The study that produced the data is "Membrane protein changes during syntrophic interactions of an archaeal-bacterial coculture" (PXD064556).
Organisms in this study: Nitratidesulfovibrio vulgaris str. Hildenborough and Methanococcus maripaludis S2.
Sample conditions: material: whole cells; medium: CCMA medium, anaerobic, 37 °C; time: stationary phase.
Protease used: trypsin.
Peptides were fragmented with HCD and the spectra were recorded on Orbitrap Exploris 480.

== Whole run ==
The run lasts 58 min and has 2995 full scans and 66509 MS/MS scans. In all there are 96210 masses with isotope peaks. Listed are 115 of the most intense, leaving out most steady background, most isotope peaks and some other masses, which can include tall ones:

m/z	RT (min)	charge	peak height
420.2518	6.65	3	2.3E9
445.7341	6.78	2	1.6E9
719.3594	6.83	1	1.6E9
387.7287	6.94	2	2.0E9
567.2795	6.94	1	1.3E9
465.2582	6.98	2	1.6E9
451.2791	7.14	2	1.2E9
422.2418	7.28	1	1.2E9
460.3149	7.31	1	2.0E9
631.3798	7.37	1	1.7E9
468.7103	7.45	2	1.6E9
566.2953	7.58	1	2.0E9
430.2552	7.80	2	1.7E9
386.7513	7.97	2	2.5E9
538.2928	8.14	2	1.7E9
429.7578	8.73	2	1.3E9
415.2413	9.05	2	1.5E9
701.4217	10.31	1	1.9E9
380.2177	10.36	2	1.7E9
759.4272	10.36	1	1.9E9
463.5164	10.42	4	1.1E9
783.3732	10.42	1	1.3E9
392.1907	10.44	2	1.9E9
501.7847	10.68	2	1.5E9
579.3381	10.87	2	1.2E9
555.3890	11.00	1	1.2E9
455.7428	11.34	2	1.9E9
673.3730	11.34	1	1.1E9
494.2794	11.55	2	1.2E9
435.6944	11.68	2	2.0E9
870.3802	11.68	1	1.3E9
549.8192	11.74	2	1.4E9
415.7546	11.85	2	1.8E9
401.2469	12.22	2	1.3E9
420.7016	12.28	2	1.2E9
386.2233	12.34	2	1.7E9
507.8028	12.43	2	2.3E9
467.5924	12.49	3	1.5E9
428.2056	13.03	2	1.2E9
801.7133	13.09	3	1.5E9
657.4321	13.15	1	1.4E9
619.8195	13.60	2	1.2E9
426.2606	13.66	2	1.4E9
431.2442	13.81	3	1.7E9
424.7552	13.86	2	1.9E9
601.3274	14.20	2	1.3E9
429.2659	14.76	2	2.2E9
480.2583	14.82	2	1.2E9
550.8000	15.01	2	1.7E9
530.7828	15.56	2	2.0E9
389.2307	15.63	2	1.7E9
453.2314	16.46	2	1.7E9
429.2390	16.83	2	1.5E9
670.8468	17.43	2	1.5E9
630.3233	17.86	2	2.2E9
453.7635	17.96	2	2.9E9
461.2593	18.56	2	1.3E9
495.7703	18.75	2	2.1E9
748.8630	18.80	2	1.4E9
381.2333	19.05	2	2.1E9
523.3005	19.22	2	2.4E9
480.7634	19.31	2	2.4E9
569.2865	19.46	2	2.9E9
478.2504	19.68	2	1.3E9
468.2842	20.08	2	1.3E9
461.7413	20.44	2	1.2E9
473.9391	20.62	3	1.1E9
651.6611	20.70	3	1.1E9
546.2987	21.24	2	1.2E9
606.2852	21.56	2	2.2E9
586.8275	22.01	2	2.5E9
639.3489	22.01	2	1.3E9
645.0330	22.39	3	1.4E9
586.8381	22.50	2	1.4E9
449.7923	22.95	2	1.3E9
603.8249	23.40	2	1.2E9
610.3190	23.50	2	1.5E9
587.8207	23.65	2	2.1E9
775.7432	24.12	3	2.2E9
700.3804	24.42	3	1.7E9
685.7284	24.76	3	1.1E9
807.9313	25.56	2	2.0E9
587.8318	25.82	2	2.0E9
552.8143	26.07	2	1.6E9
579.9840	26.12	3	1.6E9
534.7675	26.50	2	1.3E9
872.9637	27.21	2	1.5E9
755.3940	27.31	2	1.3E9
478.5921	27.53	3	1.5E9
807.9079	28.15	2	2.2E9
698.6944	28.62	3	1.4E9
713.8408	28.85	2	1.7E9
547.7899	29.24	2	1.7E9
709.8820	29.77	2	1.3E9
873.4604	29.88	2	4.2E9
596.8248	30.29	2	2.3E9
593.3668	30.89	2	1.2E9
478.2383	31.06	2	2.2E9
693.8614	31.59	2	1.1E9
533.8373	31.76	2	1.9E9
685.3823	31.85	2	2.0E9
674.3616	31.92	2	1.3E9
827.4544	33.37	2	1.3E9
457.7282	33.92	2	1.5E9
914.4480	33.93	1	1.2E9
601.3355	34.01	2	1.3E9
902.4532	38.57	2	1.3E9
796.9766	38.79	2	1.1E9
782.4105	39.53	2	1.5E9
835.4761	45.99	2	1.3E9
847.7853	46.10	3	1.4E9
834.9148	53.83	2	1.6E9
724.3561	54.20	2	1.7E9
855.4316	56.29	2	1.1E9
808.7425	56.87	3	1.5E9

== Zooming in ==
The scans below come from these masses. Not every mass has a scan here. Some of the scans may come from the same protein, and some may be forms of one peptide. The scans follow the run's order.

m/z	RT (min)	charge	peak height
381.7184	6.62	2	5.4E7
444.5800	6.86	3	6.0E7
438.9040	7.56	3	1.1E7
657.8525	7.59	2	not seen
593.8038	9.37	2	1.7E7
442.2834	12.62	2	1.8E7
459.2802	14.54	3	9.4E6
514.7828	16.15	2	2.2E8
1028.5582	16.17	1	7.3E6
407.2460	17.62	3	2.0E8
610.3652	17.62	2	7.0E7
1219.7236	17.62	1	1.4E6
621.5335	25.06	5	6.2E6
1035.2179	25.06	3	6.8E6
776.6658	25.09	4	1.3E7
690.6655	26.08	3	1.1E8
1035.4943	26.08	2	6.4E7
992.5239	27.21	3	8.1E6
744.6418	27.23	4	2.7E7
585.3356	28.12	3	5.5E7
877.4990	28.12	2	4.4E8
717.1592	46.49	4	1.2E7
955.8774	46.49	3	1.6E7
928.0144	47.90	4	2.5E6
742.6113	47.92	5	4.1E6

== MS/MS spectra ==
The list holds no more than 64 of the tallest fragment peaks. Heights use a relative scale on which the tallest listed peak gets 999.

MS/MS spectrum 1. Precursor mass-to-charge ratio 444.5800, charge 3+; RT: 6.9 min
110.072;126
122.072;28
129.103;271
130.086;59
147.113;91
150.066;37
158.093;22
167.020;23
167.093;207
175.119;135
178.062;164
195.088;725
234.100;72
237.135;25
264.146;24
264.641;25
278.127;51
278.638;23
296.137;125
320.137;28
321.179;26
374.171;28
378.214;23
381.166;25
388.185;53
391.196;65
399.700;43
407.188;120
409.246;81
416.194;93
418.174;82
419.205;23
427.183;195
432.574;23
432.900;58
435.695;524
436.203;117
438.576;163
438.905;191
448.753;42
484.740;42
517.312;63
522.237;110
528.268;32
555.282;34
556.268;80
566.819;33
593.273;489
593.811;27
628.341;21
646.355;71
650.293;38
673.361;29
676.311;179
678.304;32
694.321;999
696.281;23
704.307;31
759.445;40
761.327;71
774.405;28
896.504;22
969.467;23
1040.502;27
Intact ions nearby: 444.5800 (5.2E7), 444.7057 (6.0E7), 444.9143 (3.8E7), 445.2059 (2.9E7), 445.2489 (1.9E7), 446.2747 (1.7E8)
Fragment annotation:
mz,ion
110.07,Imm-H
129.10,y1-H2O+
130.09,y1-NH3+
147.11,y1+
278.64,b5-NH3++
320.14,b3-NH3+
378.21,y10+++
399.70,b7-NH3++
419.21,b4-NH3+
438.58,p-H2O+++
438.91,p-NH3+++
448.75,y8++
484.74,b9-H2O++
517.31,y5+
555.28,b5-H2O+
556.27,b5-NH3+
566.82,y10++
628.34,y6-H2O+
646.36,y6+
759.45,y7+
896.50,y8+
969.47,b9-NH3+
1040.50,b10-NH3+
Leading candidate: QAHVHIENGAKK (very high, 99%)
Source protein: Glyceraldehyde-3-phosphate dehydrogenase (gap-1, Q72EL3, Nitratidesulfovibrio vulgaris)

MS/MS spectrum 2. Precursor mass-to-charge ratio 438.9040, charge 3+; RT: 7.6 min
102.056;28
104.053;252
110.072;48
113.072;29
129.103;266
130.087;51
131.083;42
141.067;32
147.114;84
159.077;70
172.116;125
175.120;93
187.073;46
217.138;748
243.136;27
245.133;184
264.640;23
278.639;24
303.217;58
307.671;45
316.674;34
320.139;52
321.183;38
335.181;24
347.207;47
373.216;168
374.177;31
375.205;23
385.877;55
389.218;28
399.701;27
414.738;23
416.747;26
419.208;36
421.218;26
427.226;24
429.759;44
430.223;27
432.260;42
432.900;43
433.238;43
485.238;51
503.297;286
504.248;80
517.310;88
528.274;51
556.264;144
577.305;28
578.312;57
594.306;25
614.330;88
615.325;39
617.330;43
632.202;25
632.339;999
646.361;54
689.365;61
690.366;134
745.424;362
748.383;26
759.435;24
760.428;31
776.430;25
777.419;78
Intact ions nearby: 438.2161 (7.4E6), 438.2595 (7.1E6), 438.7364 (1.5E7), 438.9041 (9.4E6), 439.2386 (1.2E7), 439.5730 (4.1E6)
Against scan 1, this peptide measures about 17.03 Da lighter. Shared peaks include scan 1's y1+, y5+, y6+ and y7+.
Fragment annotation:
mz,ion
102.06,Imm-E
110.07,Imm-H
129.10,y1-H2O+
130.09,y1-NH3+
147.11,y1+
278.64,b5++
320.14,b3+
335.18,b6++
399.70,b7++
419.21,b4+
432.90,p-H2O+++
433.24,p-NH3+++
485.24,b9++
517.31,y5+
528.27,a5+
556.26,b5+
646.36,y6+
759.44,y7+
Leading candidate: (-17.03)-QAHVHIENGAKK (high, 90%)
Source protein: Glyceraldehyde-3-phosphate dehydrogenase (gap-1, Q72EL3, Nitratidesulfovibrio vulgaris)

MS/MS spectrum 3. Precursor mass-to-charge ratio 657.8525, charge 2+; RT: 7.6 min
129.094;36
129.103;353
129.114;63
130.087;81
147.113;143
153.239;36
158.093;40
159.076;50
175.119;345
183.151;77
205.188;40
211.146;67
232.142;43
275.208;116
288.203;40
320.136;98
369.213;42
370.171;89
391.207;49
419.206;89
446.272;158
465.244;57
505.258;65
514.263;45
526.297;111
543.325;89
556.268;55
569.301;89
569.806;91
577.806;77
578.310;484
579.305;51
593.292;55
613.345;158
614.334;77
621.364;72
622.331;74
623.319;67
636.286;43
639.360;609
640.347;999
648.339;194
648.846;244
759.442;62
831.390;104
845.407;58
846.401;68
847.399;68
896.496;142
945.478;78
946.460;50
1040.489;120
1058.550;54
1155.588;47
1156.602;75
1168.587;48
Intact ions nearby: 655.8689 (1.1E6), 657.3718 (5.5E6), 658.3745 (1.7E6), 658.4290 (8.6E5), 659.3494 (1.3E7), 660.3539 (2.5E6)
Same neutral mass as scan 2, in a different charge state and at about the same time. Recurring here: scan 2's b3+, b4+, b5+, y1+ and y7+.
Fragment annotation:
mz,ion
129.10,y1-H2O+
130.09,y1-NH3+
147.11,y1+
275.21,y2+
320.14,b3+
391.21,a4+
419.21,b4+
556.27,b5+
648.85,p-H2O++
759.44,y7+
896.50,y8+
1040.49,b10+
1168.59,b11+
Leading candidate: (-17.03)-QAHVHIENGAKK (high, 90%)
Source protein: Glyceraldehyde-3-phosphate dehydrogenase (gap-1, Q72EL3, Nitratidesulfovibrio vulgaris)

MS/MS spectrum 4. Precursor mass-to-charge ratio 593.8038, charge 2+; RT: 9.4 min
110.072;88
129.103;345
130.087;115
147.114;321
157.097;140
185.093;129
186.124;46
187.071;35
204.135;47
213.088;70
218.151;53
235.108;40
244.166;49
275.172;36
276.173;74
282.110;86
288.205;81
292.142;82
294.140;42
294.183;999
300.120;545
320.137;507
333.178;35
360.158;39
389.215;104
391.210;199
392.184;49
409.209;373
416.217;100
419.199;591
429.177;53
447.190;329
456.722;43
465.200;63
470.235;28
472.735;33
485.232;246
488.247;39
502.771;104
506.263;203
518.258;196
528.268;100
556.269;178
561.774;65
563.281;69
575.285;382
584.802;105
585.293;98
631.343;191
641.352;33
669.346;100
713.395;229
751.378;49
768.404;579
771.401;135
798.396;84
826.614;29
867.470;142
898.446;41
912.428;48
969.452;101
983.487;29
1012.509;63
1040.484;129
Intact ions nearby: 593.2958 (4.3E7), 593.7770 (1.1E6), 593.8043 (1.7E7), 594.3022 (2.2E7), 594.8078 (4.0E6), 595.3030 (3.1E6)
Relative to scan 2, this peptide measures about 128.10 Da lighter. Recurring here: scan 2's b3+, b4+, b5+, b9++ and y1+. Shifted by that mass: that scan's y5+ to 389.22 (y4+ here), y6+ to 518.26 (y5+ here), y7+ to 631.34 (y6+ here).
Fragment annotation:
mz,ion
110.07,Imm-H
129.10,y1-H2O+
130.09,y1-NH3+
147.11,y1+
218.15,y2+
275.17,y3+
292.14,a3+
320.14,b3+
389.22,y4+
391.21,a4+
419.20,b4+
456.72,b8++
485.23,b9++
502.77,y9++
518.26,y5+
528.27,a5+
556.27,b5+
584.80,p-H2O++
585.29,p-NH3++
631.34,y6+
641.35,a6+
669.35,b6+
751.38,y7-NH3+
768.40,y7+
798.40,b7+
867.47,y8+
912.43,b8+
969.45,b9+
1040.48,b10+
Leading candidate: (-17.03)-QAHVHIENGAK (very high, 99%)
Source protein: Glyceraldehyde-3-phosphate dehydrogenase (gap-1, Q72EL3, Nitratidesulfovibrio vulgaris)

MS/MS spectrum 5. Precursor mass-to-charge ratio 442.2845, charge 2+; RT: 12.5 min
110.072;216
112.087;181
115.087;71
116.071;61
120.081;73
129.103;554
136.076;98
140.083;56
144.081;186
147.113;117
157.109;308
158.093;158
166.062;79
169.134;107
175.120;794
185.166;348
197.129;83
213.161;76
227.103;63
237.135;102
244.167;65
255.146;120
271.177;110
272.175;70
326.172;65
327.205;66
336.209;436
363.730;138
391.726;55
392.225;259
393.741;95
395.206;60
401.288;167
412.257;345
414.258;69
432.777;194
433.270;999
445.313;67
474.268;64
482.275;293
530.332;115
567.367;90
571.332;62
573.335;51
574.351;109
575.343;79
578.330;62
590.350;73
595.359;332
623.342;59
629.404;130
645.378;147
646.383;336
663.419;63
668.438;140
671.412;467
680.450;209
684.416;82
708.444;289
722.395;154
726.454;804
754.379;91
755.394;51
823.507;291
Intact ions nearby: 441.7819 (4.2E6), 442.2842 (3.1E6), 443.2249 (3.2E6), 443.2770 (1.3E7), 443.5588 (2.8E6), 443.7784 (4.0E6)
Fragment annotation:
mz,ion
112.09,Imm-R-NH3
157.11,y1-H2O+
158.09,y1-NH3+
169.13,PV-CO internal
175.12,y1+
197.13,PV internal
237.14,b2-NH3+
271.18,y2-NH3+
326.17,PVE internal
363.73,y6++
401.29,y3+
432.78,p-H2O++
433.27,p-NH3++
482.28,b4+
530.33,y4+
567.37,a5+
578.33,b5-NH3+
595.36,b5+
629.40,y5+
680.45,a6+
708.44,b6+
726.45,y6+
Leading candidate: RPVEILR via the M+1 peak (high, 90%); alternatively VIPELKGK (very low, 5%)
Different peptides fit this precursor.
Source protein: Periplasmic [NiFe] hydrogenase large subunit (hynA-1, Q72AS0, Nitratidesulfovibrio vulgaris)

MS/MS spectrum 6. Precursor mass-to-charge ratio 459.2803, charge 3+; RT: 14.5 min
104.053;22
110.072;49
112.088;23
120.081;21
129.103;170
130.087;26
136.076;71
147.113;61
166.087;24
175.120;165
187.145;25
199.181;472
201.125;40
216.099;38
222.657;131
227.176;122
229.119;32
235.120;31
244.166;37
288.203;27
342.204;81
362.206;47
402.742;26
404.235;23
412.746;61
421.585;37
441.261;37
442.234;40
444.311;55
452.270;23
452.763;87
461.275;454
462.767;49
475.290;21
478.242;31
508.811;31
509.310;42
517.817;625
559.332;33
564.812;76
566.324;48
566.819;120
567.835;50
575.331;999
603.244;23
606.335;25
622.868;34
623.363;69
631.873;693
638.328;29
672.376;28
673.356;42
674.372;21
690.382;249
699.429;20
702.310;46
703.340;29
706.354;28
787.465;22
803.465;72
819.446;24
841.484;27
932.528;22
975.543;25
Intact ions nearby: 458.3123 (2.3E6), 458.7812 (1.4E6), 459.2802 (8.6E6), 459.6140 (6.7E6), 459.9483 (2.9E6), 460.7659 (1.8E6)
Fragment annotation:
mz,ion
110.07,Imm-H
112.09,Imm-R-NH3
175.12,y1+
199.18,a2+
201.13,LD-CO internal
222.66,y3++
227.18,b2+
229.12,LD internal
235.12,PH internal
342.20,b3+
404.24,y6-NH3++
412.75,y6++
421.59,y10+++
452.27,y7-H2O++
452.76,y7-NH3++
461.28,y7++
478.24,PHKD internal
508.81,y8-H2O++
517.82,y8++
559.33,y4+
566.32,y9-H2O++
566.82,y9-NH3++
575.33,y9++
622.87,y10-H2O++
623.36,y10-NH3++
631.87,y10++
932.53,b8+
Leading candidate: ILDLPHKDLRR (very high, 99%)
Source protein: Glyceraldehyde-3-phosphate dehydrogenase (gap-1, Q72EL3, Nitratidesulfovibrio vulgaris)

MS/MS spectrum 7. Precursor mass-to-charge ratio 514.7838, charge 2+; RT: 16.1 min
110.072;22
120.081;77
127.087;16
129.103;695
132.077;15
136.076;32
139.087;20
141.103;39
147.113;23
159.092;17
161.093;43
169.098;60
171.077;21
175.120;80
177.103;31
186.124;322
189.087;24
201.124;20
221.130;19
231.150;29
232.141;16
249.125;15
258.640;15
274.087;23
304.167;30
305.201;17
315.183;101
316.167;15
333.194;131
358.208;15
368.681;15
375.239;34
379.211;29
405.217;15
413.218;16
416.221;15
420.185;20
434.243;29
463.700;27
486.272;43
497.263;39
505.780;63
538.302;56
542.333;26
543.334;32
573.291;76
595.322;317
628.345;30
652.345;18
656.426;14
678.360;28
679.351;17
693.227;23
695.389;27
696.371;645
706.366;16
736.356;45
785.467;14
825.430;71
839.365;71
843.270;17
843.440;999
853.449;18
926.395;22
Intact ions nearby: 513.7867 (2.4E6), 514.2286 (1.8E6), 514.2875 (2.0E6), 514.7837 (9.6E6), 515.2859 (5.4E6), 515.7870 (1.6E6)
Fragment annotation:
mz,ion
120.08,Imm-F
136.08,Imm-Y
169.10,b2-NH3+
175.12,y1+
186.12,b2+
201.12,SL internal
221.13,FT-CO internal
249.13,FT internal
305.20,a3+
315.18,b3-H2O+
316.17,b3-NH3+
333.19,b3+
358.21,y3-NH3+
375.24,y3+
413.22,y7-H2O++
434.24,b4+
486.27,y8++
505.78,p-H2O++
538.30,y4+
595.32,y5+
678.36,y6-H2O+
679.35,y6-NH3+
696.37,y6+
825.43,y7-H2O+
843.44,y7+
Leading candidate: GKFTGYSLR (very high, 99%)
Source protein: Glyceraldehyde-3-phosphate dehydrogenase (gap-1, Q72EL3, Nitratidesulfovibrio vulgaris)

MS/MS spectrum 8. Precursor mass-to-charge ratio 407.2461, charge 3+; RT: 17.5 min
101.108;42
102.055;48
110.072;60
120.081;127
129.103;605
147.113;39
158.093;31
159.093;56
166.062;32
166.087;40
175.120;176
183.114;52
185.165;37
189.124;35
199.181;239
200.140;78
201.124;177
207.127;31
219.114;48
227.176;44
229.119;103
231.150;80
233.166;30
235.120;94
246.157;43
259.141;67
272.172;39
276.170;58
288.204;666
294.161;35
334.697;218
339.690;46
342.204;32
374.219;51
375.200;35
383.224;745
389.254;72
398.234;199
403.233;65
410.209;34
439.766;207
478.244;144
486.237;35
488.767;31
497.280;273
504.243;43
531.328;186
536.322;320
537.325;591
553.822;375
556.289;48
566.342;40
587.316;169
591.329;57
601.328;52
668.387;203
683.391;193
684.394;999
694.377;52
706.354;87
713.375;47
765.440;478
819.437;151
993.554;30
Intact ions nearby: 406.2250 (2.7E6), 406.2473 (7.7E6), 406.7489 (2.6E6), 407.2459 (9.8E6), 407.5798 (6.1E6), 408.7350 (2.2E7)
Relative to scan 6, the neutral mass is about 156.10 Da lighter. The peaks in common include that scan's b2+, b3+ and y1+. Shifted by that mass, divided by the ion's charge: that scan's y4+ to 403.23 (y3+ here), y6++ to 334.70 (y5++ here), y7++ to 383.22 (y6++ here), y8++ to 439.77 (y7++ here), y9++ to 497.28 (y8++ here).
Fragment annotation:
mz,ion
101.11,Imm-K
110.07,Imm-H
158.09,y1-NH3+
175.12,y1+
199.18,a2+
201.12,LD-CO internal
207.13,PH-CO internal
227.18,b2+
229.12,LD internal
235.12,PH internal
288.20,y2+
334.70,y5++
342.20,b3+
374.22,y6-H2O++
383.22,y6++
403.23,y3+
439.77,y7++
478.24,PHKD internal
488.77,y8-NH3++
497.28,y8++
531.33,y4+
553.82,y9++
591.33,PHKDL internal
668.39,y5+
765.44,y6+
993.55,y8+
Leading candidate: ILDLPHKDLR (very high, 99%)
Source protein: Glyceraldehyde-3-phosphate dehydrogenase (gap-1, Q72EL3, Nitratidesulfovibrio vulgaris)

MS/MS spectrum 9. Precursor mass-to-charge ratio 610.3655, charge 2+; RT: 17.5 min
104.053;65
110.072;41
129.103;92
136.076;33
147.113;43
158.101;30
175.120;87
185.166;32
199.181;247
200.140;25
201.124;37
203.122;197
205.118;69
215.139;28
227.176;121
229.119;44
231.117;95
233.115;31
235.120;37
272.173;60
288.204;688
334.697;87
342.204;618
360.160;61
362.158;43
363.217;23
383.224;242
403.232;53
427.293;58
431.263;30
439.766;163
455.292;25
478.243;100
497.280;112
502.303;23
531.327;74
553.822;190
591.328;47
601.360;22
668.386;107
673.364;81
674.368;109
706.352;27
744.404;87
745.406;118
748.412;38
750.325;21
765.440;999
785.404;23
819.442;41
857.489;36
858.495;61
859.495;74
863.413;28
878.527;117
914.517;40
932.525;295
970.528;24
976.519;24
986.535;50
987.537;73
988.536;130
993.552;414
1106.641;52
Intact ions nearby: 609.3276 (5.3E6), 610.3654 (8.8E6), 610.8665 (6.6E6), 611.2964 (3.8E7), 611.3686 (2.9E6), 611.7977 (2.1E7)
The same neutral mass as scan 8, in a different charge state and at about the same time. Shared peaks include scan 8's y5+, y5++, y6+, y6++, y7++, y8+, y8++ and y9++.
Fragment annotation:
mz,ion
110.07,Imm-H
175.12,y1+
199.18,a2+
201.12,LD-CO internal
227.18,b2+
229.12,LD internal
235.12,PH internal
288.20,y2+
334.70,y5++
342.20,b3+
363.22,PHK internal
383.22,y6++
403.23,y3+
427.29,a4+
439.77,y7++
455.29,b4+
478.24,PHKD internal
497.28,y8++
531.33,y4+
553.82,y9++
591.33,PHKDL internal
601.36,p-H2O++
668.39,y5+
748.41,y6-NH3+
765.44,y6+
878.53,y7+
914.52,b8-H2O+
932.53,b8+
976.52,y8-NH3+
993.55,y8+
1106.64,y9+
Leading candidate: ILDLPHKDLR (very high, 99%)
Source protein: Glyceraldehyde-3-phosphate dehydrogenase (gap-1, Q72EL3, Nitratidesulfovibrio vulgaris)
Apparently also in the isolation window: MVELAGNAGQVK, charge 2, m/z 608.82; its peaks: y1+ 147.11, b2+ 231.12, b3+ 360.16, y4+ 431.26, y5+ 502.30, y7+ 673.36, y8+ 744.40, y9+ 857.49, y10+ 986.54

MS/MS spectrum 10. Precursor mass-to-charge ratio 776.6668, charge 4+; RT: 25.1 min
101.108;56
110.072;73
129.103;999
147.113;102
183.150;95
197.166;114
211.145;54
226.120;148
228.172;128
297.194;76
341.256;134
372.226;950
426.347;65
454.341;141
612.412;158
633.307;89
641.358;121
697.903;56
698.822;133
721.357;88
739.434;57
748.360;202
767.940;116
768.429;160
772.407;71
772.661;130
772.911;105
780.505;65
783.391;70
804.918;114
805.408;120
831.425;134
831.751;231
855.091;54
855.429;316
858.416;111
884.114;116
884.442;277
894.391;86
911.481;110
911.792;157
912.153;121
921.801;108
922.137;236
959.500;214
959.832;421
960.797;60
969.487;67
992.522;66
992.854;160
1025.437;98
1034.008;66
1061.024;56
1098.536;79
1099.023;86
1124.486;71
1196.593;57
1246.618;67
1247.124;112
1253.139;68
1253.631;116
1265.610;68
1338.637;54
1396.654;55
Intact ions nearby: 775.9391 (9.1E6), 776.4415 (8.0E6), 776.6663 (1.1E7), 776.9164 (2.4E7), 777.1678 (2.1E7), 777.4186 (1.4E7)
Fragment annotation:
mz,ion
101.11,a1+
110.07,Imm-H
129.10,y1-H2O+
147.11,y1+
211.15,b2-NH3+
226.12,PQ internal
228.17,b2+
297.19,PAK internal
341.26,b3+
372.23,y3+
426.35,a4+
454.34,b4+
612.41,b6+
633.31,y11++
641.36,b12++
697.90,b13++
698.82,y12++
721.36,y6+
748.36,y13++
772.41,p-NH3++++
772.66,p-NH3++++ 13C
772.91,p-NH3++++ 13C2
780.51,b8+
831.43,y22+++
855.09,y23+++
855.43,y15++
858.42,y7+
884.11,y24+++
884.44,y24+++ 13C
911.48,b25+++
921.80,y25+++
922.14,y25+++ 13C
959.50,y26+++
959.83,y26+++ 13C
969.49,y17++
992.52,y27+++
992.85,y27+++ 13C
1034.01,y18++
1098.54,y19++
1246.62,y22++
1247.12,y22++ 13C
1265.61,y11+
1396.65,y12+
Leading candidate: KVIISAPAKEEDITIVMGVNHHAYDPQK (very high, 99%)
Source protein: Glyceraldehyde-3-phosphate dehydrogenase (gap-1, Q72EL3, Nitratidesulfovibrio vulgaris)

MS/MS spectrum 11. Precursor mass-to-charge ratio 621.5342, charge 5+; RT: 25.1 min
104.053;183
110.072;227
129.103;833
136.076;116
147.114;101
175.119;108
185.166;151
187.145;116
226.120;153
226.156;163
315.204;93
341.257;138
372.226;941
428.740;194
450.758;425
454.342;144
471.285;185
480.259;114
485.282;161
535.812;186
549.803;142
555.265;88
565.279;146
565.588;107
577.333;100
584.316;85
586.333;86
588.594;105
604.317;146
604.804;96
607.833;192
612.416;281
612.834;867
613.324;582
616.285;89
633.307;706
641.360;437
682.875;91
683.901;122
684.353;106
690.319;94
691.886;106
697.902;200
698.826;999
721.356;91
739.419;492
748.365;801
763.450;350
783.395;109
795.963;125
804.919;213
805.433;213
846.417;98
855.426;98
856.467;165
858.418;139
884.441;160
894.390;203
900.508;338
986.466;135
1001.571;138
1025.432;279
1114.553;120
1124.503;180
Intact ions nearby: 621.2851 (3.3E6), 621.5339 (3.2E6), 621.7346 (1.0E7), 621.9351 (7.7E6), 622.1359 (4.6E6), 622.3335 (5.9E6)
Same neutral mass as scan 10, in a different charge state and at about the same time. Recurring here: that scan's y1+, y3+, y6+, y7+, y11++, y12++, y13++ and y15++.
Fragment annotation:
mz,ion
104.05,Imm-M
110.07,Imm-H
129.10,y1-H2O+
136.08,Imm-Y
147.11,y1+
226.12,PQ internal
341.26,b3+
372.23,y3+
454.34,b4+
555.27,y9++
612.42,b6+
633.31,y11++
641.36,b12++
690.32,y12-NH3++
697.90,b13++
698.83,y12++
721.36,y6+
739.42,b14-H2O++
748.37,y13++
795.96,b15-H2O++
855.43,y15++
858.42,y7+
Leading candidate: KVIISAPAKEEDITIVMGVNHHAYDPQK (very high, 99%)
Source protein: Glyceraldehyde-3-phosphate dehydrogenase (gap-1, Q72EL3, Nitratidesulfovibrio vulgaris)

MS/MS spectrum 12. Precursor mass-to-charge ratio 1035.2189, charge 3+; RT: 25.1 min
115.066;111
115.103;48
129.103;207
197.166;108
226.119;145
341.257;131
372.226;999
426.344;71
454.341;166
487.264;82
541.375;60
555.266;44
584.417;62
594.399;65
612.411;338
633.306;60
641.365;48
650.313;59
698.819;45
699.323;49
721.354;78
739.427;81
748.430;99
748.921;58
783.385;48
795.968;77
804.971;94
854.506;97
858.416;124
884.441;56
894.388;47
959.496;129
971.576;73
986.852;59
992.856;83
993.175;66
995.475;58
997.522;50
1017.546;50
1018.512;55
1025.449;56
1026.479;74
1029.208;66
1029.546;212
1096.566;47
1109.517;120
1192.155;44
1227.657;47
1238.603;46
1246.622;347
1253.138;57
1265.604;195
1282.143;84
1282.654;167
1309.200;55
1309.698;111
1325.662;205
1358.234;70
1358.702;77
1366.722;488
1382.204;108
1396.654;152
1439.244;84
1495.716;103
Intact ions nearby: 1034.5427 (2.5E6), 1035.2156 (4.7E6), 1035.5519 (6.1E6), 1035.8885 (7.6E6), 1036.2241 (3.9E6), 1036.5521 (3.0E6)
The same neutral mass as scan 11, in a different charge state and at about the same time. The peaks in common include scan 11's b6+, b12++, y3+, y6+, y7+, y9++, y11++ and y12++.
Fragment annotation:
mz,ion
129.10,y1-H2O+
226.12,PQ internal
341.26,b3+
372.23,y3+
426.34,a4+
454.34,b4+
541.38,b5+
555.27,y9++
584.42,a6+
594.40,b6-H2O+
612.41,b6+
633.31,y11++
641.37,b12++
650.31,y5+
698.82,y12++
699.32,y12++ 13C
721.35,y6+
739.43,b14-H2O++
748.43,b14++
795.97,b15-H2O++
804.97,b15++
854.51,b16++
858.42,y7+
959.50,y26+++
995.48,y8+
1029.21,p-H2O+++
1029.55,p-NH3+++
1109.52,y9+
1192.16,b22++
1227.66,b23++
1246.62,y22++
1265.60,y11+
1282.14,y23++
1282.65,y23++ 13C
1309.20,b24++
1309.70,b24++ 13C
1325.66,y24++
1366.72,b25++
1382.20,y25++
1396.65,y12+
1495.72,y13+
Leading candidate: KVIISAPAKEEDITIVMGVNHHAYDPQK (very high, 99%)
Source protein: Glyceraldehyde-3-phosphate dehydrogenase (gap-1, Q72EL3, Nitratidesulfovibrio vulgaris)

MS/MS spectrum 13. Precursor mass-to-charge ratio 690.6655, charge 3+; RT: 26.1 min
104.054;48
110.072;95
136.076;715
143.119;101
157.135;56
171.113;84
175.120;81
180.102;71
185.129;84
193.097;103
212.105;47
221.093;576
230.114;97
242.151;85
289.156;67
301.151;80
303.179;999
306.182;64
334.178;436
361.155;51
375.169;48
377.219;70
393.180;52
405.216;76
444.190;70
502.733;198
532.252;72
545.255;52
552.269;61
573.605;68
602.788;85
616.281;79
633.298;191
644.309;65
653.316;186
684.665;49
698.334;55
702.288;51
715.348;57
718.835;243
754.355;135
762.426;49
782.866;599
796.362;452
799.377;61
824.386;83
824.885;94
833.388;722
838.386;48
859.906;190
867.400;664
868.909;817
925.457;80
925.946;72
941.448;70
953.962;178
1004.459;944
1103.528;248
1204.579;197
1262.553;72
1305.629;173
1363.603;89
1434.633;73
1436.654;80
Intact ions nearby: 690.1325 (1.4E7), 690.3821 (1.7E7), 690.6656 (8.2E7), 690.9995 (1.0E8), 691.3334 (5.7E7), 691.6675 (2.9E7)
Fragment annotation:
mz,ion
104.05,Imm-M
110.07,Imm-H
136.08,Imm-Y
143.12,GI-CO internal
157.14,IA-CO internal
171.11,GI internal
175.12,y1+
185.13,IA internal
193.10,a2+
212.11,ATG-H2O internal
221.09,b2+
230.11,ATG internal
242.15,GIA internal
301.15,ATGA internal
303.18,y2+
306.18,a3+
334.18,b3+
361.16,TGAM internal
377.22,a4+
405.22,b4+
502.73,y8++
532.25,y4+
552.27,y9++
602.79,y10++
633.30,y5+
644.31,y11-H2O++
653.32,y11++
684.67,p-H2O+++
718.84,y12++
754.36,y13++
782.87,y14++
796.36,y6+
824.39,y15-H2O++
824.89,y15-H2O++ 13C
833.39,y15++
859.91,y16-H2O++
867.40,y7+
868.91,y16++
925.46,y17++
953.96,y18++
1004.46,y8+
1103.53,y9+
1204.58,y10+
1305.63,y11+
1436.65,y12+
Leading candidate: YGIATGAMTTVHAYTNDQR (very high, 99%)
Source protein: Glyceraldehyde-3-phosphate dehydrogenase (gap-1, Q72EL3, Nitratidesulfovibrio vulgaris)

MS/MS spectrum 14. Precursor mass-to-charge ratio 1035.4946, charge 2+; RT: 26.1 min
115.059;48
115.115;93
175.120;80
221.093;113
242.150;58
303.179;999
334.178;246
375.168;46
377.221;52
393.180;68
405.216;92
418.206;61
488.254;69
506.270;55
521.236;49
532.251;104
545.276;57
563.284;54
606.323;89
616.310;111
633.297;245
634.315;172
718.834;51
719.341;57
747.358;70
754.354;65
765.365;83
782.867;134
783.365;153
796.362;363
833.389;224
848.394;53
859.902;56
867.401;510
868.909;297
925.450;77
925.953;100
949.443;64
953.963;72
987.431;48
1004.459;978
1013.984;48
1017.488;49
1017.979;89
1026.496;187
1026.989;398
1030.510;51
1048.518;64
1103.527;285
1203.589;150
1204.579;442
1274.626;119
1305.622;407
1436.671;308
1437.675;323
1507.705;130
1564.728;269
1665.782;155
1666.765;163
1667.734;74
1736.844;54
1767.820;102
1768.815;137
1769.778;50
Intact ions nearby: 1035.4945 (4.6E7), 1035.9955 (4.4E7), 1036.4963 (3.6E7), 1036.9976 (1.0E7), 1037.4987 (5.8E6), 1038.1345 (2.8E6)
The same neutral mass as scan 13, at another charge and at about the same time. Shared peaks include scan 13's y12+, y12++, y13++, y14++, y15++, y16++, y17++ and y18++.
Fragment annotation:
mz,ion
175.12,y1+
221.09,b2+
242.15,GIA internal
303.18,y2+
334.18,b3+
377.22,a4+
405.22,b4+
418.21,y3+
488.25,b5-H2O+
532.25,y4+
545.28,b6-H2O+
563.28,b6+
616.31,b7-H2O+
633.30,y5+
718.83,y12++
719.34,b14++
747.36,b8-H2O+
754.35,y13++
765.37,b8+
782.87,y14++
783.37,y14++ 13C
796.36,y6+
833.39,y15++
848.39,b9-H2O+
859.90,y16-H2O++
867.40,y7+
868.91,y16++
925.45,y17++
925.95,y17++ 13C
949.44,b10-H2O+
953.96,y18++
987.43,y8-NH3+
1004.46,y8+
1026.50,p-H2O++
1026.99,p-NH3++
1048.52,b11-H2O+
1103.53,y9+
1203.59,b12+
1204.58,y10+
1274.63,b13+
1305.62,y11+
1436.67,y12+
1437.68,y12+ 13C
1507.71,y13+
1564.73,y14+
1665.78,y15+
1767.82,b17+
1768.82,b17+ 13C
Leading candidate: YGIATGAMTTVHAYTNDQR (very high, 99%)
Source protein: Glyceraldehyde-3-phosphate dehydrogenase (gap-1, Q72EL3, Nitratidesulfovibrio vulgaris)

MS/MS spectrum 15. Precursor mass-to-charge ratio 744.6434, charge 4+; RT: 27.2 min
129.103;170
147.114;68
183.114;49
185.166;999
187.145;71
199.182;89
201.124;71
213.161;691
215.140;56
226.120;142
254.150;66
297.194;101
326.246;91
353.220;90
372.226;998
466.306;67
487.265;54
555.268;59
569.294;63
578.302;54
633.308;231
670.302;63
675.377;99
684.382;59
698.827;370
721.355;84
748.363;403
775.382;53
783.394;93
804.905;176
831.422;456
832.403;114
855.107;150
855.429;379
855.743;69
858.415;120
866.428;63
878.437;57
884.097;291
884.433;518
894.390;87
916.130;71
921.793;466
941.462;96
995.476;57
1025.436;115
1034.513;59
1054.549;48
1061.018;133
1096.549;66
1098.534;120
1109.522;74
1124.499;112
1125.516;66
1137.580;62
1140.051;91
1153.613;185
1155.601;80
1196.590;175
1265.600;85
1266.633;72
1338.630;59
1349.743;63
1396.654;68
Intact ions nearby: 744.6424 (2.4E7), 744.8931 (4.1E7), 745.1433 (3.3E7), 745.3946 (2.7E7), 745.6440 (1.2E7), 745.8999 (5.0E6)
Compared with scan 11, the neutral mass is about 128.09 Da lighter. Recurring here: scan 11's y3+, y6+, y7+, y9++, y11++, y12++, y13++ and y15++. Moved by the same mass: that scan's b3+ to 213.16 (b2+ here), b4+ to 326.25 (b3+ here).
Fragment annotation:
mz,ion
129.10,y1-H2O+
147.11,y1+
183.11,IS-H2O internal
185.17,a2+
187.15,IT-CO internal
201.12,IS internal
213.16,b2+
215.14,IT internal
226.12,PQ internal
297.19,PAK internal
326.25,b3+
372.23,y3+
466.31,b5-H2O+
555.27,y9++
633.31,y11++
675.38,b13-H2O++
684.38,b13++
698.83,y12++
721.36,y6+
748.36,y13++
775.38,y20+++
804.91,y14++
831.42,y22+++
855.11,y23+++
855.43,y15++
858.42,y7+
884.10,y24+++
884.43,y24+++ 13C
921.79,y25+++
995.48,y8+
1098.53,y19++
1109.52,y9+
1153.61,b11+
1265.60,y11+
1349.74,b13-H2O+
1396.65,y12+
Leading candidate: VIISAPAKEEDITIVMGVNHHAYDPQK (very high, 99%)
Source protein: Glyceraldehyde-3-phosphate dehydrogenase (gap-1, Q72EL3, Nitratidesulfovibrio vulgaris)

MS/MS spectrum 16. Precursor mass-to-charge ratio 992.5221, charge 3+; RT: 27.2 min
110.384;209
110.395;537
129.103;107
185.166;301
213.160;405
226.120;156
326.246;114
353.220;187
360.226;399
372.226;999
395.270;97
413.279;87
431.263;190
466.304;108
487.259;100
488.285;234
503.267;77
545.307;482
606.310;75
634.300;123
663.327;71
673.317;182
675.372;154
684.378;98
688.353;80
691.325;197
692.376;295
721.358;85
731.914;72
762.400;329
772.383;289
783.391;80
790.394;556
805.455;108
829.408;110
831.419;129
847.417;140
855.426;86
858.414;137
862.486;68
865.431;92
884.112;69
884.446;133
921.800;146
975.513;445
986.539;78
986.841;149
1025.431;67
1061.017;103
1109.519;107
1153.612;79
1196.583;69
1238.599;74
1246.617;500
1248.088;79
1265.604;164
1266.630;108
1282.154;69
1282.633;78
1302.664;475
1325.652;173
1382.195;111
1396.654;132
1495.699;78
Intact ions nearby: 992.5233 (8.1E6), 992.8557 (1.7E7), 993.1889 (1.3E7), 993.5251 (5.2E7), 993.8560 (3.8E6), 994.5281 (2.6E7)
The same neutral mass as scan 15, at another charge and at about the same time. Recurring here: scan 15's y6+, y7+, y9+, y11+, y12+, y15++, y24+++ and y25+++.
Fragment annotation:
mz,ion
129.10,y1-H2O+
185.17,a2+
213.16,b2+
226.12,PQ internal
326.25,b3+
372.23,y3+
395.27,b4-H2O+
413.28,b4+
466.30,b5-H2O+
487.26,y4+
675.37,b13-H2O++
684.38,b13++
721.36,y6+
731.91,b14-H2O++
855.43,y15++
858.41,y7+
884.11,y24+++
884.45,y24+++ 13C
921.80,y25+++
986.84,p-NH3+++
1109.52,y9+
1153.61,b11+
1246.62,y22++
1265.60,y11+
1282.15,y23++
1302.66,b24++
1325.65,y24++
1382.20,y25++
1396.65,y12+
1495.70,y13+
Leading candidate: VIISAPAKEEDITIVMGVNHHAYDPQK (very high, 99%)
Source protein: Glyceraldehyde-3-phosphate dehydrogenase (gap-1, Q72EL3, Nitratidesulfovibrio vulgaris)

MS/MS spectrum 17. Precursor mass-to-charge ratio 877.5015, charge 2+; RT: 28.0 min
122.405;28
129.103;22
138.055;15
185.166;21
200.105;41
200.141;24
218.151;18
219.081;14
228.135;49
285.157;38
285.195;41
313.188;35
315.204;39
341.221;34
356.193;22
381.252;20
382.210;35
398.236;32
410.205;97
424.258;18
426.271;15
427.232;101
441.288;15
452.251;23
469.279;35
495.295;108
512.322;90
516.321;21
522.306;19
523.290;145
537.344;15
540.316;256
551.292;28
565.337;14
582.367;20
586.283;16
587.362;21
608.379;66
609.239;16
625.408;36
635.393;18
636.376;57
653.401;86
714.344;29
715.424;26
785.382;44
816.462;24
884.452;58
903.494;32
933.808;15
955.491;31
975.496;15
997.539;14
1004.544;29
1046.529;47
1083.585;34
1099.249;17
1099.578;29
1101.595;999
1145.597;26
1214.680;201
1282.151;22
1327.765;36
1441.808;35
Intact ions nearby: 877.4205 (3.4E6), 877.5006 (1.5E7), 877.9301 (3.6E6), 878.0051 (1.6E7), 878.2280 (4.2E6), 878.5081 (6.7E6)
Fragment annotation:
mz,ion
129.10,y1-H2O+
200.11,b3+
200.14,y2-H2O+
218.15,y2+
228.14,LN internal
285.16,GLN internal
285.20,a4+
313.19,b4+
341.22,LNI internal
356.19,AGLN internal
410.21,b5-NH3+
427.23,b5+
452.25,y10++
512.32,a6+
516.32,y5+
522.31,b6-H2O+
523.29,b6-NH3+
540.32,b6+
625.41,a7+
635.39,b7-H2O+
636.38,b7-NH3+
653.40,b7+
816.46,y9+
903.49,y10+
1004.54,y11+
1083.59,y12-H2O+
1101.60,y12+
1214.68,y13+
1327.77,y14+
1441.81,y15+
Leading candidate: AAGLNIIPTSTGAAQAVAK (very high, 99%)
Source protein: Glyceraldehyde-3-phosphate dehydrogenase (gap-1, Q72EL3, Nitratidesulfovibrio vulgaris)

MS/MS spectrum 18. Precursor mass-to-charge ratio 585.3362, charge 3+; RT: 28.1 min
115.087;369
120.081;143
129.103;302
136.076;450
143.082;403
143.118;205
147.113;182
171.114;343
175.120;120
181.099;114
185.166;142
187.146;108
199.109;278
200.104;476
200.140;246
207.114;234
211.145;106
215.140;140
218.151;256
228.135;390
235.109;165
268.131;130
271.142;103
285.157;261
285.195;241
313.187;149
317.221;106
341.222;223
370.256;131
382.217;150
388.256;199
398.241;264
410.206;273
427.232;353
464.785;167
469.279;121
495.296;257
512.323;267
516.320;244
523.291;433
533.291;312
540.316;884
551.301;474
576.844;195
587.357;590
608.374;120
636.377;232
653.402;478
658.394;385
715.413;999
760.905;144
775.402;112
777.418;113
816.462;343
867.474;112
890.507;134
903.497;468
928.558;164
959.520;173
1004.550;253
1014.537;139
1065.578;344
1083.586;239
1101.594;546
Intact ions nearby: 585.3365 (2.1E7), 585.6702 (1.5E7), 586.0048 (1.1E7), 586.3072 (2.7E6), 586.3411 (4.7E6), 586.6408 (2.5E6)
The same neutral mass as scan 17, in a different charge state and at about the same time. The peaks in common include that scan's b6+, b7+, y2+, y5+, y9+, y10+, y11+ and y12+.
Fragment annotation:
mz,ion
115.09,a2+
129.10,y1-H2O+
143.08,b2+
143.12,GL-CO internal
147.11,y1+
171.11,GL internal
181.10,PT-H2O internal
199.11,PT internal
200.10,b3+
200.14,y2-H2O+
211.15,IP internal
218.15,y2+
228.14,LN internal
271.14,AAQ internal
285.16,GLN internal
285.20,a4+
313.19,b4+
317.22,y3+
341.22,LNI internal
388.26,y4+
398.24,GLNI internal
410.21,b5-NH3+
427.23,b5+
512.32,a6+
516.32,y5+
523.29,b6-NH3+
540.32,b6+
551.30,y12++
587.36,y6+
636.38,b7-NH3+
653.40,b7+
658.39,y7+
715.41,y8+
816.46,y9+
903.50,y10+
1004.55,y11+
1083.59,y12-H2O+
1101.59,y12+
Leading candidate: AAGLNIIPTSTGAAQAVAK (very high, 99%)
Source protein: Glyceraldehyde-3-phosphate dehydrogenase (gap-1, Q72EL3, Nitratidesulfovibrio vulgaris)

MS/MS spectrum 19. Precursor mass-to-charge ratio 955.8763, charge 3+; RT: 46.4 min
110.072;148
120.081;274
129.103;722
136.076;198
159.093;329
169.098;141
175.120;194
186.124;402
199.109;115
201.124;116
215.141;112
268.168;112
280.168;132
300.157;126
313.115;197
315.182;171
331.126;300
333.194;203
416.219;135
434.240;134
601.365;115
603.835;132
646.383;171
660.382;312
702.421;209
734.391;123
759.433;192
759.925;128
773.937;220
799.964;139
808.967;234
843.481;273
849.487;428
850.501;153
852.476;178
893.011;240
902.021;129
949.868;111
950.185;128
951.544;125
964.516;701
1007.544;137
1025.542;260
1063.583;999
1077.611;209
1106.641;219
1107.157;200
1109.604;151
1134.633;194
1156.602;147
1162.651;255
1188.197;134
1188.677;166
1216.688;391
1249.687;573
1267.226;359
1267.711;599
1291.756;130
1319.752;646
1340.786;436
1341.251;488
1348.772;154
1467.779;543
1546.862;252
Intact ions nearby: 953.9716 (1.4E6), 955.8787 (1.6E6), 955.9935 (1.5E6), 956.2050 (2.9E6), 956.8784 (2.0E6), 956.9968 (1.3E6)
Against scan 7, this peptide measures about 1837.05 Da heavier. Shared peaks include scan 7's b2+, b3+, b4+ and y1+.
Fragment annotation:
mz,ion
120.08,Imm-F
136.08,Imm-Y
169.10,b2-NH3+
175.12,y1+
186.12,b2+
199.11,PT internal
201.12,SL internal
315.18,b3-H2O+
333.19,b3+
434.24,b4+
601.37,y5+
603.84,b11++
660.38,b12++
702.42,y6+
759.43,b14++
773.94,y14++
799.96,b15-H2O++
808.97,b15++
843.48,b16-H2O++
849.49,y7+
852.48,b16++
893.01,b17-H2O++
902.02,b17++
949.87,p-H2O+++
950.19,p-NH3+++
951.54,b18++
964.52,y8+
1063.58,y9+
1106.64,y20++
1109.60,b10+
1162.65,y10+
1188.20,y21++
1188.68,b11-H2O+
1216.69,y22++
1249.69,y11+
1267.23,y23++
1291.76,a12+
1319.75,b12+
1348.77,y12+
1546.86,y14+
Leading candidate: GKFTGYSLRVPIPTVSVVDFTAILER (very high, 99%)
Source protein: Glyceraldehyde-3-phosphate dehydrogenase (gap-1, Q72EL3, Nitratidesulfovibrio vulgaris)

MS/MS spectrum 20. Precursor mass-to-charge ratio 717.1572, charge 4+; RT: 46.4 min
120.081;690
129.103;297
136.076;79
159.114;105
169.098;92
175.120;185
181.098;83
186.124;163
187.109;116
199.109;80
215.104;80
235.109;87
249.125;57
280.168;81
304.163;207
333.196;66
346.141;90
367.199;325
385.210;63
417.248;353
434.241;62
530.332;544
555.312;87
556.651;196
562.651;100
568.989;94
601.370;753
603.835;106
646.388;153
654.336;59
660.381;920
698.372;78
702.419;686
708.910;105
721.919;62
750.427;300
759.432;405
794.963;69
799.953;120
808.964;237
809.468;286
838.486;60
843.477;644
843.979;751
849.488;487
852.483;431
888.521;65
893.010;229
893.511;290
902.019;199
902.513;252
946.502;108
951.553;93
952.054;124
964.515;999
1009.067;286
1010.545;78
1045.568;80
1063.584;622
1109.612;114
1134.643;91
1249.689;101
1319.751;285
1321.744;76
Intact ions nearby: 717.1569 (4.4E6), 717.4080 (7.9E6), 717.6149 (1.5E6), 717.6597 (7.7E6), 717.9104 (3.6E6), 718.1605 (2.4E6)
The same neutral mass as scan 19, in a different charge state and at about the same time. Recurring here: scan 19's b18++, y1+, y5+, y6+, y7+, y8+, y9+ and y11+.
Fragment annotation:
mz,ion
120.08,Imm-F
136.08,Imm-Y
159.11,VS-CO internal
169.10,b2-NH3+
175.12,y1+
181.10,PT-H2O internal
186.12,b2+
187.11,VS internal
199.11,PT internal
215.10,VD internal
249.13,FT internal
304.16,y2+
333.20,b3+
385.21,PTVS internal
417.25,y3+
434.24,b4+
530.33,y4+
555.31,b10++
601.37,y5+
603.84,b11++
660.38,b12++
702.42,y6+
708.91,b13++
750.43,b14-H2O++
759.43,b14++
808.96,b15++
809.47,b15++ 13C
843.48,b16-H2O++
843.98,b16-H2O++ 13C
849.49,y7+
852.48,b16++
893.01,b17-H2O++
893.51,b17-NH3++
902.02,b17++
902.51,b17++ 13C
946.50,y8-H2O+
951.55,b18++
952.05,b18++ 13C
964.52,y8+
1009.07,b19++
1010.55,b9+
1045.57,y9-H2O+
1063.58,y9+
1109.61,b10+
1249.69,y11+
1319.75,b12+
Leading candidate: GKFTGYSLRVPIPTVSVVDFTAILER (very high, 99%)
Source protein: Glyceraldehyde-3-phosphate dehydrogenase (gap-1, Q72EL3, Nitratidesulfovibrio vulgaris)

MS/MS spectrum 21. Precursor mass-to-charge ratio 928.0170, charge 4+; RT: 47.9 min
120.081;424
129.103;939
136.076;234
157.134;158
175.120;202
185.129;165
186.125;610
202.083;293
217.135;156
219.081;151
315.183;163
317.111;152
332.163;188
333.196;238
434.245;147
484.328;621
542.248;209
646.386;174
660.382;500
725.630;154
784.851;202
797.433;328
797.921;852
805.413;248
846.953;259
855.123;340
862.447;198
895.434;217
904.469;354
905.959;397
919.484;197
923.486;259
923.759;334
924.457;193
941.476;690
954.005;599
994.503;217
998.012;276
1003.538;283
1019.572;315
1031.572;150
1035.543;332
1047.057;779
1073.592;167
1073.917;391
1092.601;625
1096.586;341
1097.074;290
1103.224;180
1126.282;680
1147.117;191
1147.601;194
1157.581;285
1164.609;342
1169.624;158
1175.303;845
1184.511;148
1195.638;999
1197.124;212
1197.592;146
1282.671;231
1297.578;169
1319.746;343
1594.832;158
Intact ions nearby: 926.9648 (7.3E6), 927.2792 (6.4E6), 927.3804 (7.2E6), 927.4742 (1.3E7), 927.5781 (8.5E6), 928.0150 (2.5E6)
Relative to scan 19, this peptide measures about 843.43 Da heavier. Shared peaks include scan 19's b2+, b3+, b4+, b12+, b12++ and y1+. Moved by the same mass, divided by the ion's charge: scan 19's y14++ to 1195.64 (y22++ here).
Fragment annotation:
mz,ion
120.08,Imm-F
136.08,Imm-Y
157.13,AI-CO internal
175.12,y1+
185.13,AI internal
186.13,b2+
315.18,b3-H2O+
333.20,b3+
434.25,b4+
660.38,b12++
797.43,y22+++
846.95,y15++
904.47,y16++
923.76,p-NH3++++
954.01,y17++
1003.54,y18++
1047.06,y19++
1073.59,y29+++
1073.92,y29+++ 13C
1092.60,y30+++
1096.59,y20++
1126.28,y31+++
1147.12,y21++
1175.30,y32+++
1195.64,y22++
1319.75,b12+
Leading candidate: GKFTGYSLRVPIPTVSVVDFTAILERDATTEGLR (high, 90%)
Source protein: Glyceraldehyde-3-phosphate dehydrogenase (gap-1, Q72EL3, Nitratidesulfovibrio vulgaris)

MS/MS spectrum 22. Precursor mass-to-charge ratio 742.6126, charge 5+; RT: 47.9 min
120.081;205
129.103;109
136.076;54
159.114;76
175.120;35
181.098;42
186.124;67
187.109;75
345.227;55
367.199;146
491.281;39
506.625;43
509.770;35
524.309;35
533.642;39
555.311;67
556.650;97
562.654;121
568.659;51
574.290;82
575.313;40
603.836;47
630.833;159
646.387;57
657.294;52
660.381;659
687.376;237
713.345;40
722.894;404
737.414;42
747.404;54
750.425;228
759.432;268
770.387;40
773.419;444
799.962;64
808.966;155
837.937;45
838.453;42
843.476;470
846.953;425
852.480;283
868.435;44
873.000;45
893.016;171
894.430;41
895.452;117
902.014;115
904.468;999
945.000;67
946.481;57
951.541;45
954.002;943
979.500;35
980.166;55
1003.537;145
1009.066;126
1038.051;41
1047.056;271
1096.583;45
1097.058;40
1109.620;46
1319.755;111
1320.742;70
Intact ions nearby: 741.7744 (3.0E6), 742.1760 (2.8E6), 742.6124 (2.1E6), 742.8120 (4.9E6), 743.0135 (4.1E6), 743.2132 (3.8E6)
The same neutral mass as scan 21, in a different charge state and at about the same time. Recurring here: that scan's b12++, y1+, y15++, y16++, y17++, y18++, y19++ and y20++.
Fragment annotation:
mz,ion
120.08,Imm-F
136.08,Imm-Y
159.11,VS-CO internal
175.12,y1+
186.12,b2+
187.11,VS internal
345.23,y3+
506.63,b14+++
509.77,y9++
555.31,b10++
568.66,b16+++
574.29,y10++
575.31,y5+
603.84,b11++
630.83,y11++
660.38,b12++
687.38,y12++
722.89,y13++
747.40,y7+
750.43,b14-H2O++
759.43,b14++
773.42,y14++
799.96,b15-H2O++
808.97,b15++
843.48,b16-H2O++
846.95,y15++
852.48,b16++
893.02,b17-H2O++
902.01,b17++
904.47,y16++
945.00,y17-H2O++
954.00,y17++
1003.54,y18++
1009.07,b19++
1038.05,y19-H2O++
1047.06,y19++
1096.58,y20++
1109.62,b10+
1319.76,b12+
Leading candidate: GKFTGYSLRVPIPTVSVVDFTAILERDATTEGLR (very high, 99%)
Source protein: Glyceraldehyde-3-phosphate dehydrogenase (gap-1, Q72EL3, Nitratidesulfovibrio vulgaris)

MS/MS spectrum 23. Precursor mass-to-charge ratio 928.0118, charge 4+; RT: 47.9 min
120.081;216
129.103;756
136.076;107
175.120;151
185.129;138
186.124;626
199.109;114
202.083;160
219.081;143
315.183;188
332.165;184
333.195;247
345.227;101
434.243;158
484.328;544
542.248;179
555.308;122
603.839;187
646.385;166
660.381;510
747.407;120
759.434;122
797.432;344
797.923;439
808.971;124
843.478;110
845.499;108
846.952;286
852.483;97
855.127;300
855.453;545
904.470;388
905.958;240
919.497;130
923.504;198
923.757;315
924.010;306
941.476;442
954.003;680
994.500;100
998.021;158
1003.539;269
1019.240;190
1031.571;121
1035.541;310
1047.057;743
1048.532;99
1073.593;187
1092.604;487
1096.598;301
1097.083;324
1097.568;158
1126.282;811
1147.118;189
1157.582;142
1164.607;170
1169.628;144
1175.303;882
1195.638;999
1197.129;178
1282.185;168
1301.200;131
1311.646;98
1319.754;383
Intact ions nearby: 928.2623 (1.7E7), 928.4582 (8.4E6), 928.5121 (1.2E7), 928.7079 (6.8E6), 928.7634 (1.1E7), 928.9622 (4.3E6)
The same neutral mass as scan 22, in a different charge state and at about the same time. Recurring here: that scan's y3+, y7+, y15++, y16++, y17++, y18++, y19++ and y20++.
Fragment annotation:
mz,ion
120.08,Imm-F
136.08,Imm-Y
175.12,y1+
185.13,AI internal
186.12,b2+
199.11,PT internal
315.18,b3-H2O+
333.20,b3+
345.23,y3+
434.24,b4+
555.31,b10++
603.84,b11++
660.38,b12++
747.41,y7+
759.43,b14++
797.43,y22+++
808.97,b15++
843.48,b16-H2O++
846.95,y15++
852.48,b16++
904.47,y16++
923.50,p-H2O++++
923.76,p-NH3++++
924.01,p-NH3++++ 13C
954.00,y17++
1003.54,y18++
1019.24,y28+++
1047.06,y19++
1073.59,y29+++
1092.60,y30+++
1096.60,y20++
1126.28,y31+++
1147.12,y21++
1175.30,y32+++
1195.64,y22++
1319.75,b12+
Leading candidate: GKFTGYSLRVPIPTVSVVDFTAILERDATTEGLR (very high, 99%)
Source protein: Glyceraldehyde-3-phosphate dehydrogenase (gap-1, Q72EL3, Nitratidesulfovibrio vulgaris)

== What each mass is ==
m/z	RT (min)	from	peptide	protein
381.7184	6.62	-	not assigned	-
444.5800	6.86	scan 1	QAHVHIENGAKK	gap-1
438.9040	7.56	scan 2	(-17.03)-QAHVHIENGAKK	gap-1
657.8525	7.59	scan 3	(-17.03)-QAHVHIENGAKK	gap-1
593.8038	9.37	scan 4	(-17.03)-QAHVHIENGAK	gap-1
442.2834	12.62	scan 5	RPVEILR via the M+1 peak	hynA-1
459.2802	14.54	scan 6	ILDLPHKDLRR	gap-1
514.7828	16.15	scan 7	GKFTGYSLR	gap-1
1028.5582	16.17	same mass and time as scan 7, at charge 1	GKFTGYSLR	gap-1
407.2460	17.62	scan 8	ILDLPHKDLR	gap-1
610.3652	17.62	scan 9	ILDLPHKDLR	gap-1
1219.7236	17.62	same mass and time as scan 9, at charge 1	ILDLPHKDLR	gap-1
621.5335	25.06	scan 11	KVIISAPAKEEDITIVMGVNHHAYDPQK	gap-1
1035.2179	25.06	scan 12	KVIISAPAKEEDITIVMGVNHHAYDPQK	gap-1
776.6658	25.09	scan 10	KVIISAPAKEEDITIVMGVNHHAYDPQK	gap-1
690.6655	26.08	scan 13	YGIATGAMTTVHAYTNDQR	gap-1
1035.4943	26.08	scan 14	YGIATGAMTTVHAYTNDQR	gap-1
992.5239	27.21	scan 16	VIISAPAKEEDITIVMGVNHHAYDPQK	gap-1
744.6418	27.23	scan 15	VIISAPAKEEDITIVMGVNHHAYDPQK	gap-1
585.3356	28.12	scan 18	AAGLNIIPTSTGAAQAVAK	gap-1
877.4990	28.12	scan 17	AAGLNIIPTSTGAAQAVAK	gap-1
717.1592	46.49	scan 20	GKFTGYSLRVPIPTVSVVDFTAILER	gap-1
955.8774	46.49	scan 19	GKFTGYSLRVPIPTVSVVDFTAILER	gap-1
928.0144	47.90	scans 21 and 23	GKFTGYSLRVPIPTVSVVDFTAILERDATTEGLR	gap-1
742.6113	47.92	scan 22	GKFTGYSLRVPIPTVSVVDFTAILERDATTEGLR	gap-1

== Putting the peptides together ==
- Scans 1, 2, 3, 4, 6, 7, 8, 9, 10, 11, 12, 13, 14, 15, 16, 17, 18, 19, 20, 21, 22 and 23: 11 peptides of Glyceraldehyde-3-phosphate dehydrogenase (gap-1, Q72EL3, Nitratidesulfovibrio vulgaris). These scans cover residues 108-146, 171-200, 203-221 and 228-261 of its 338 residues.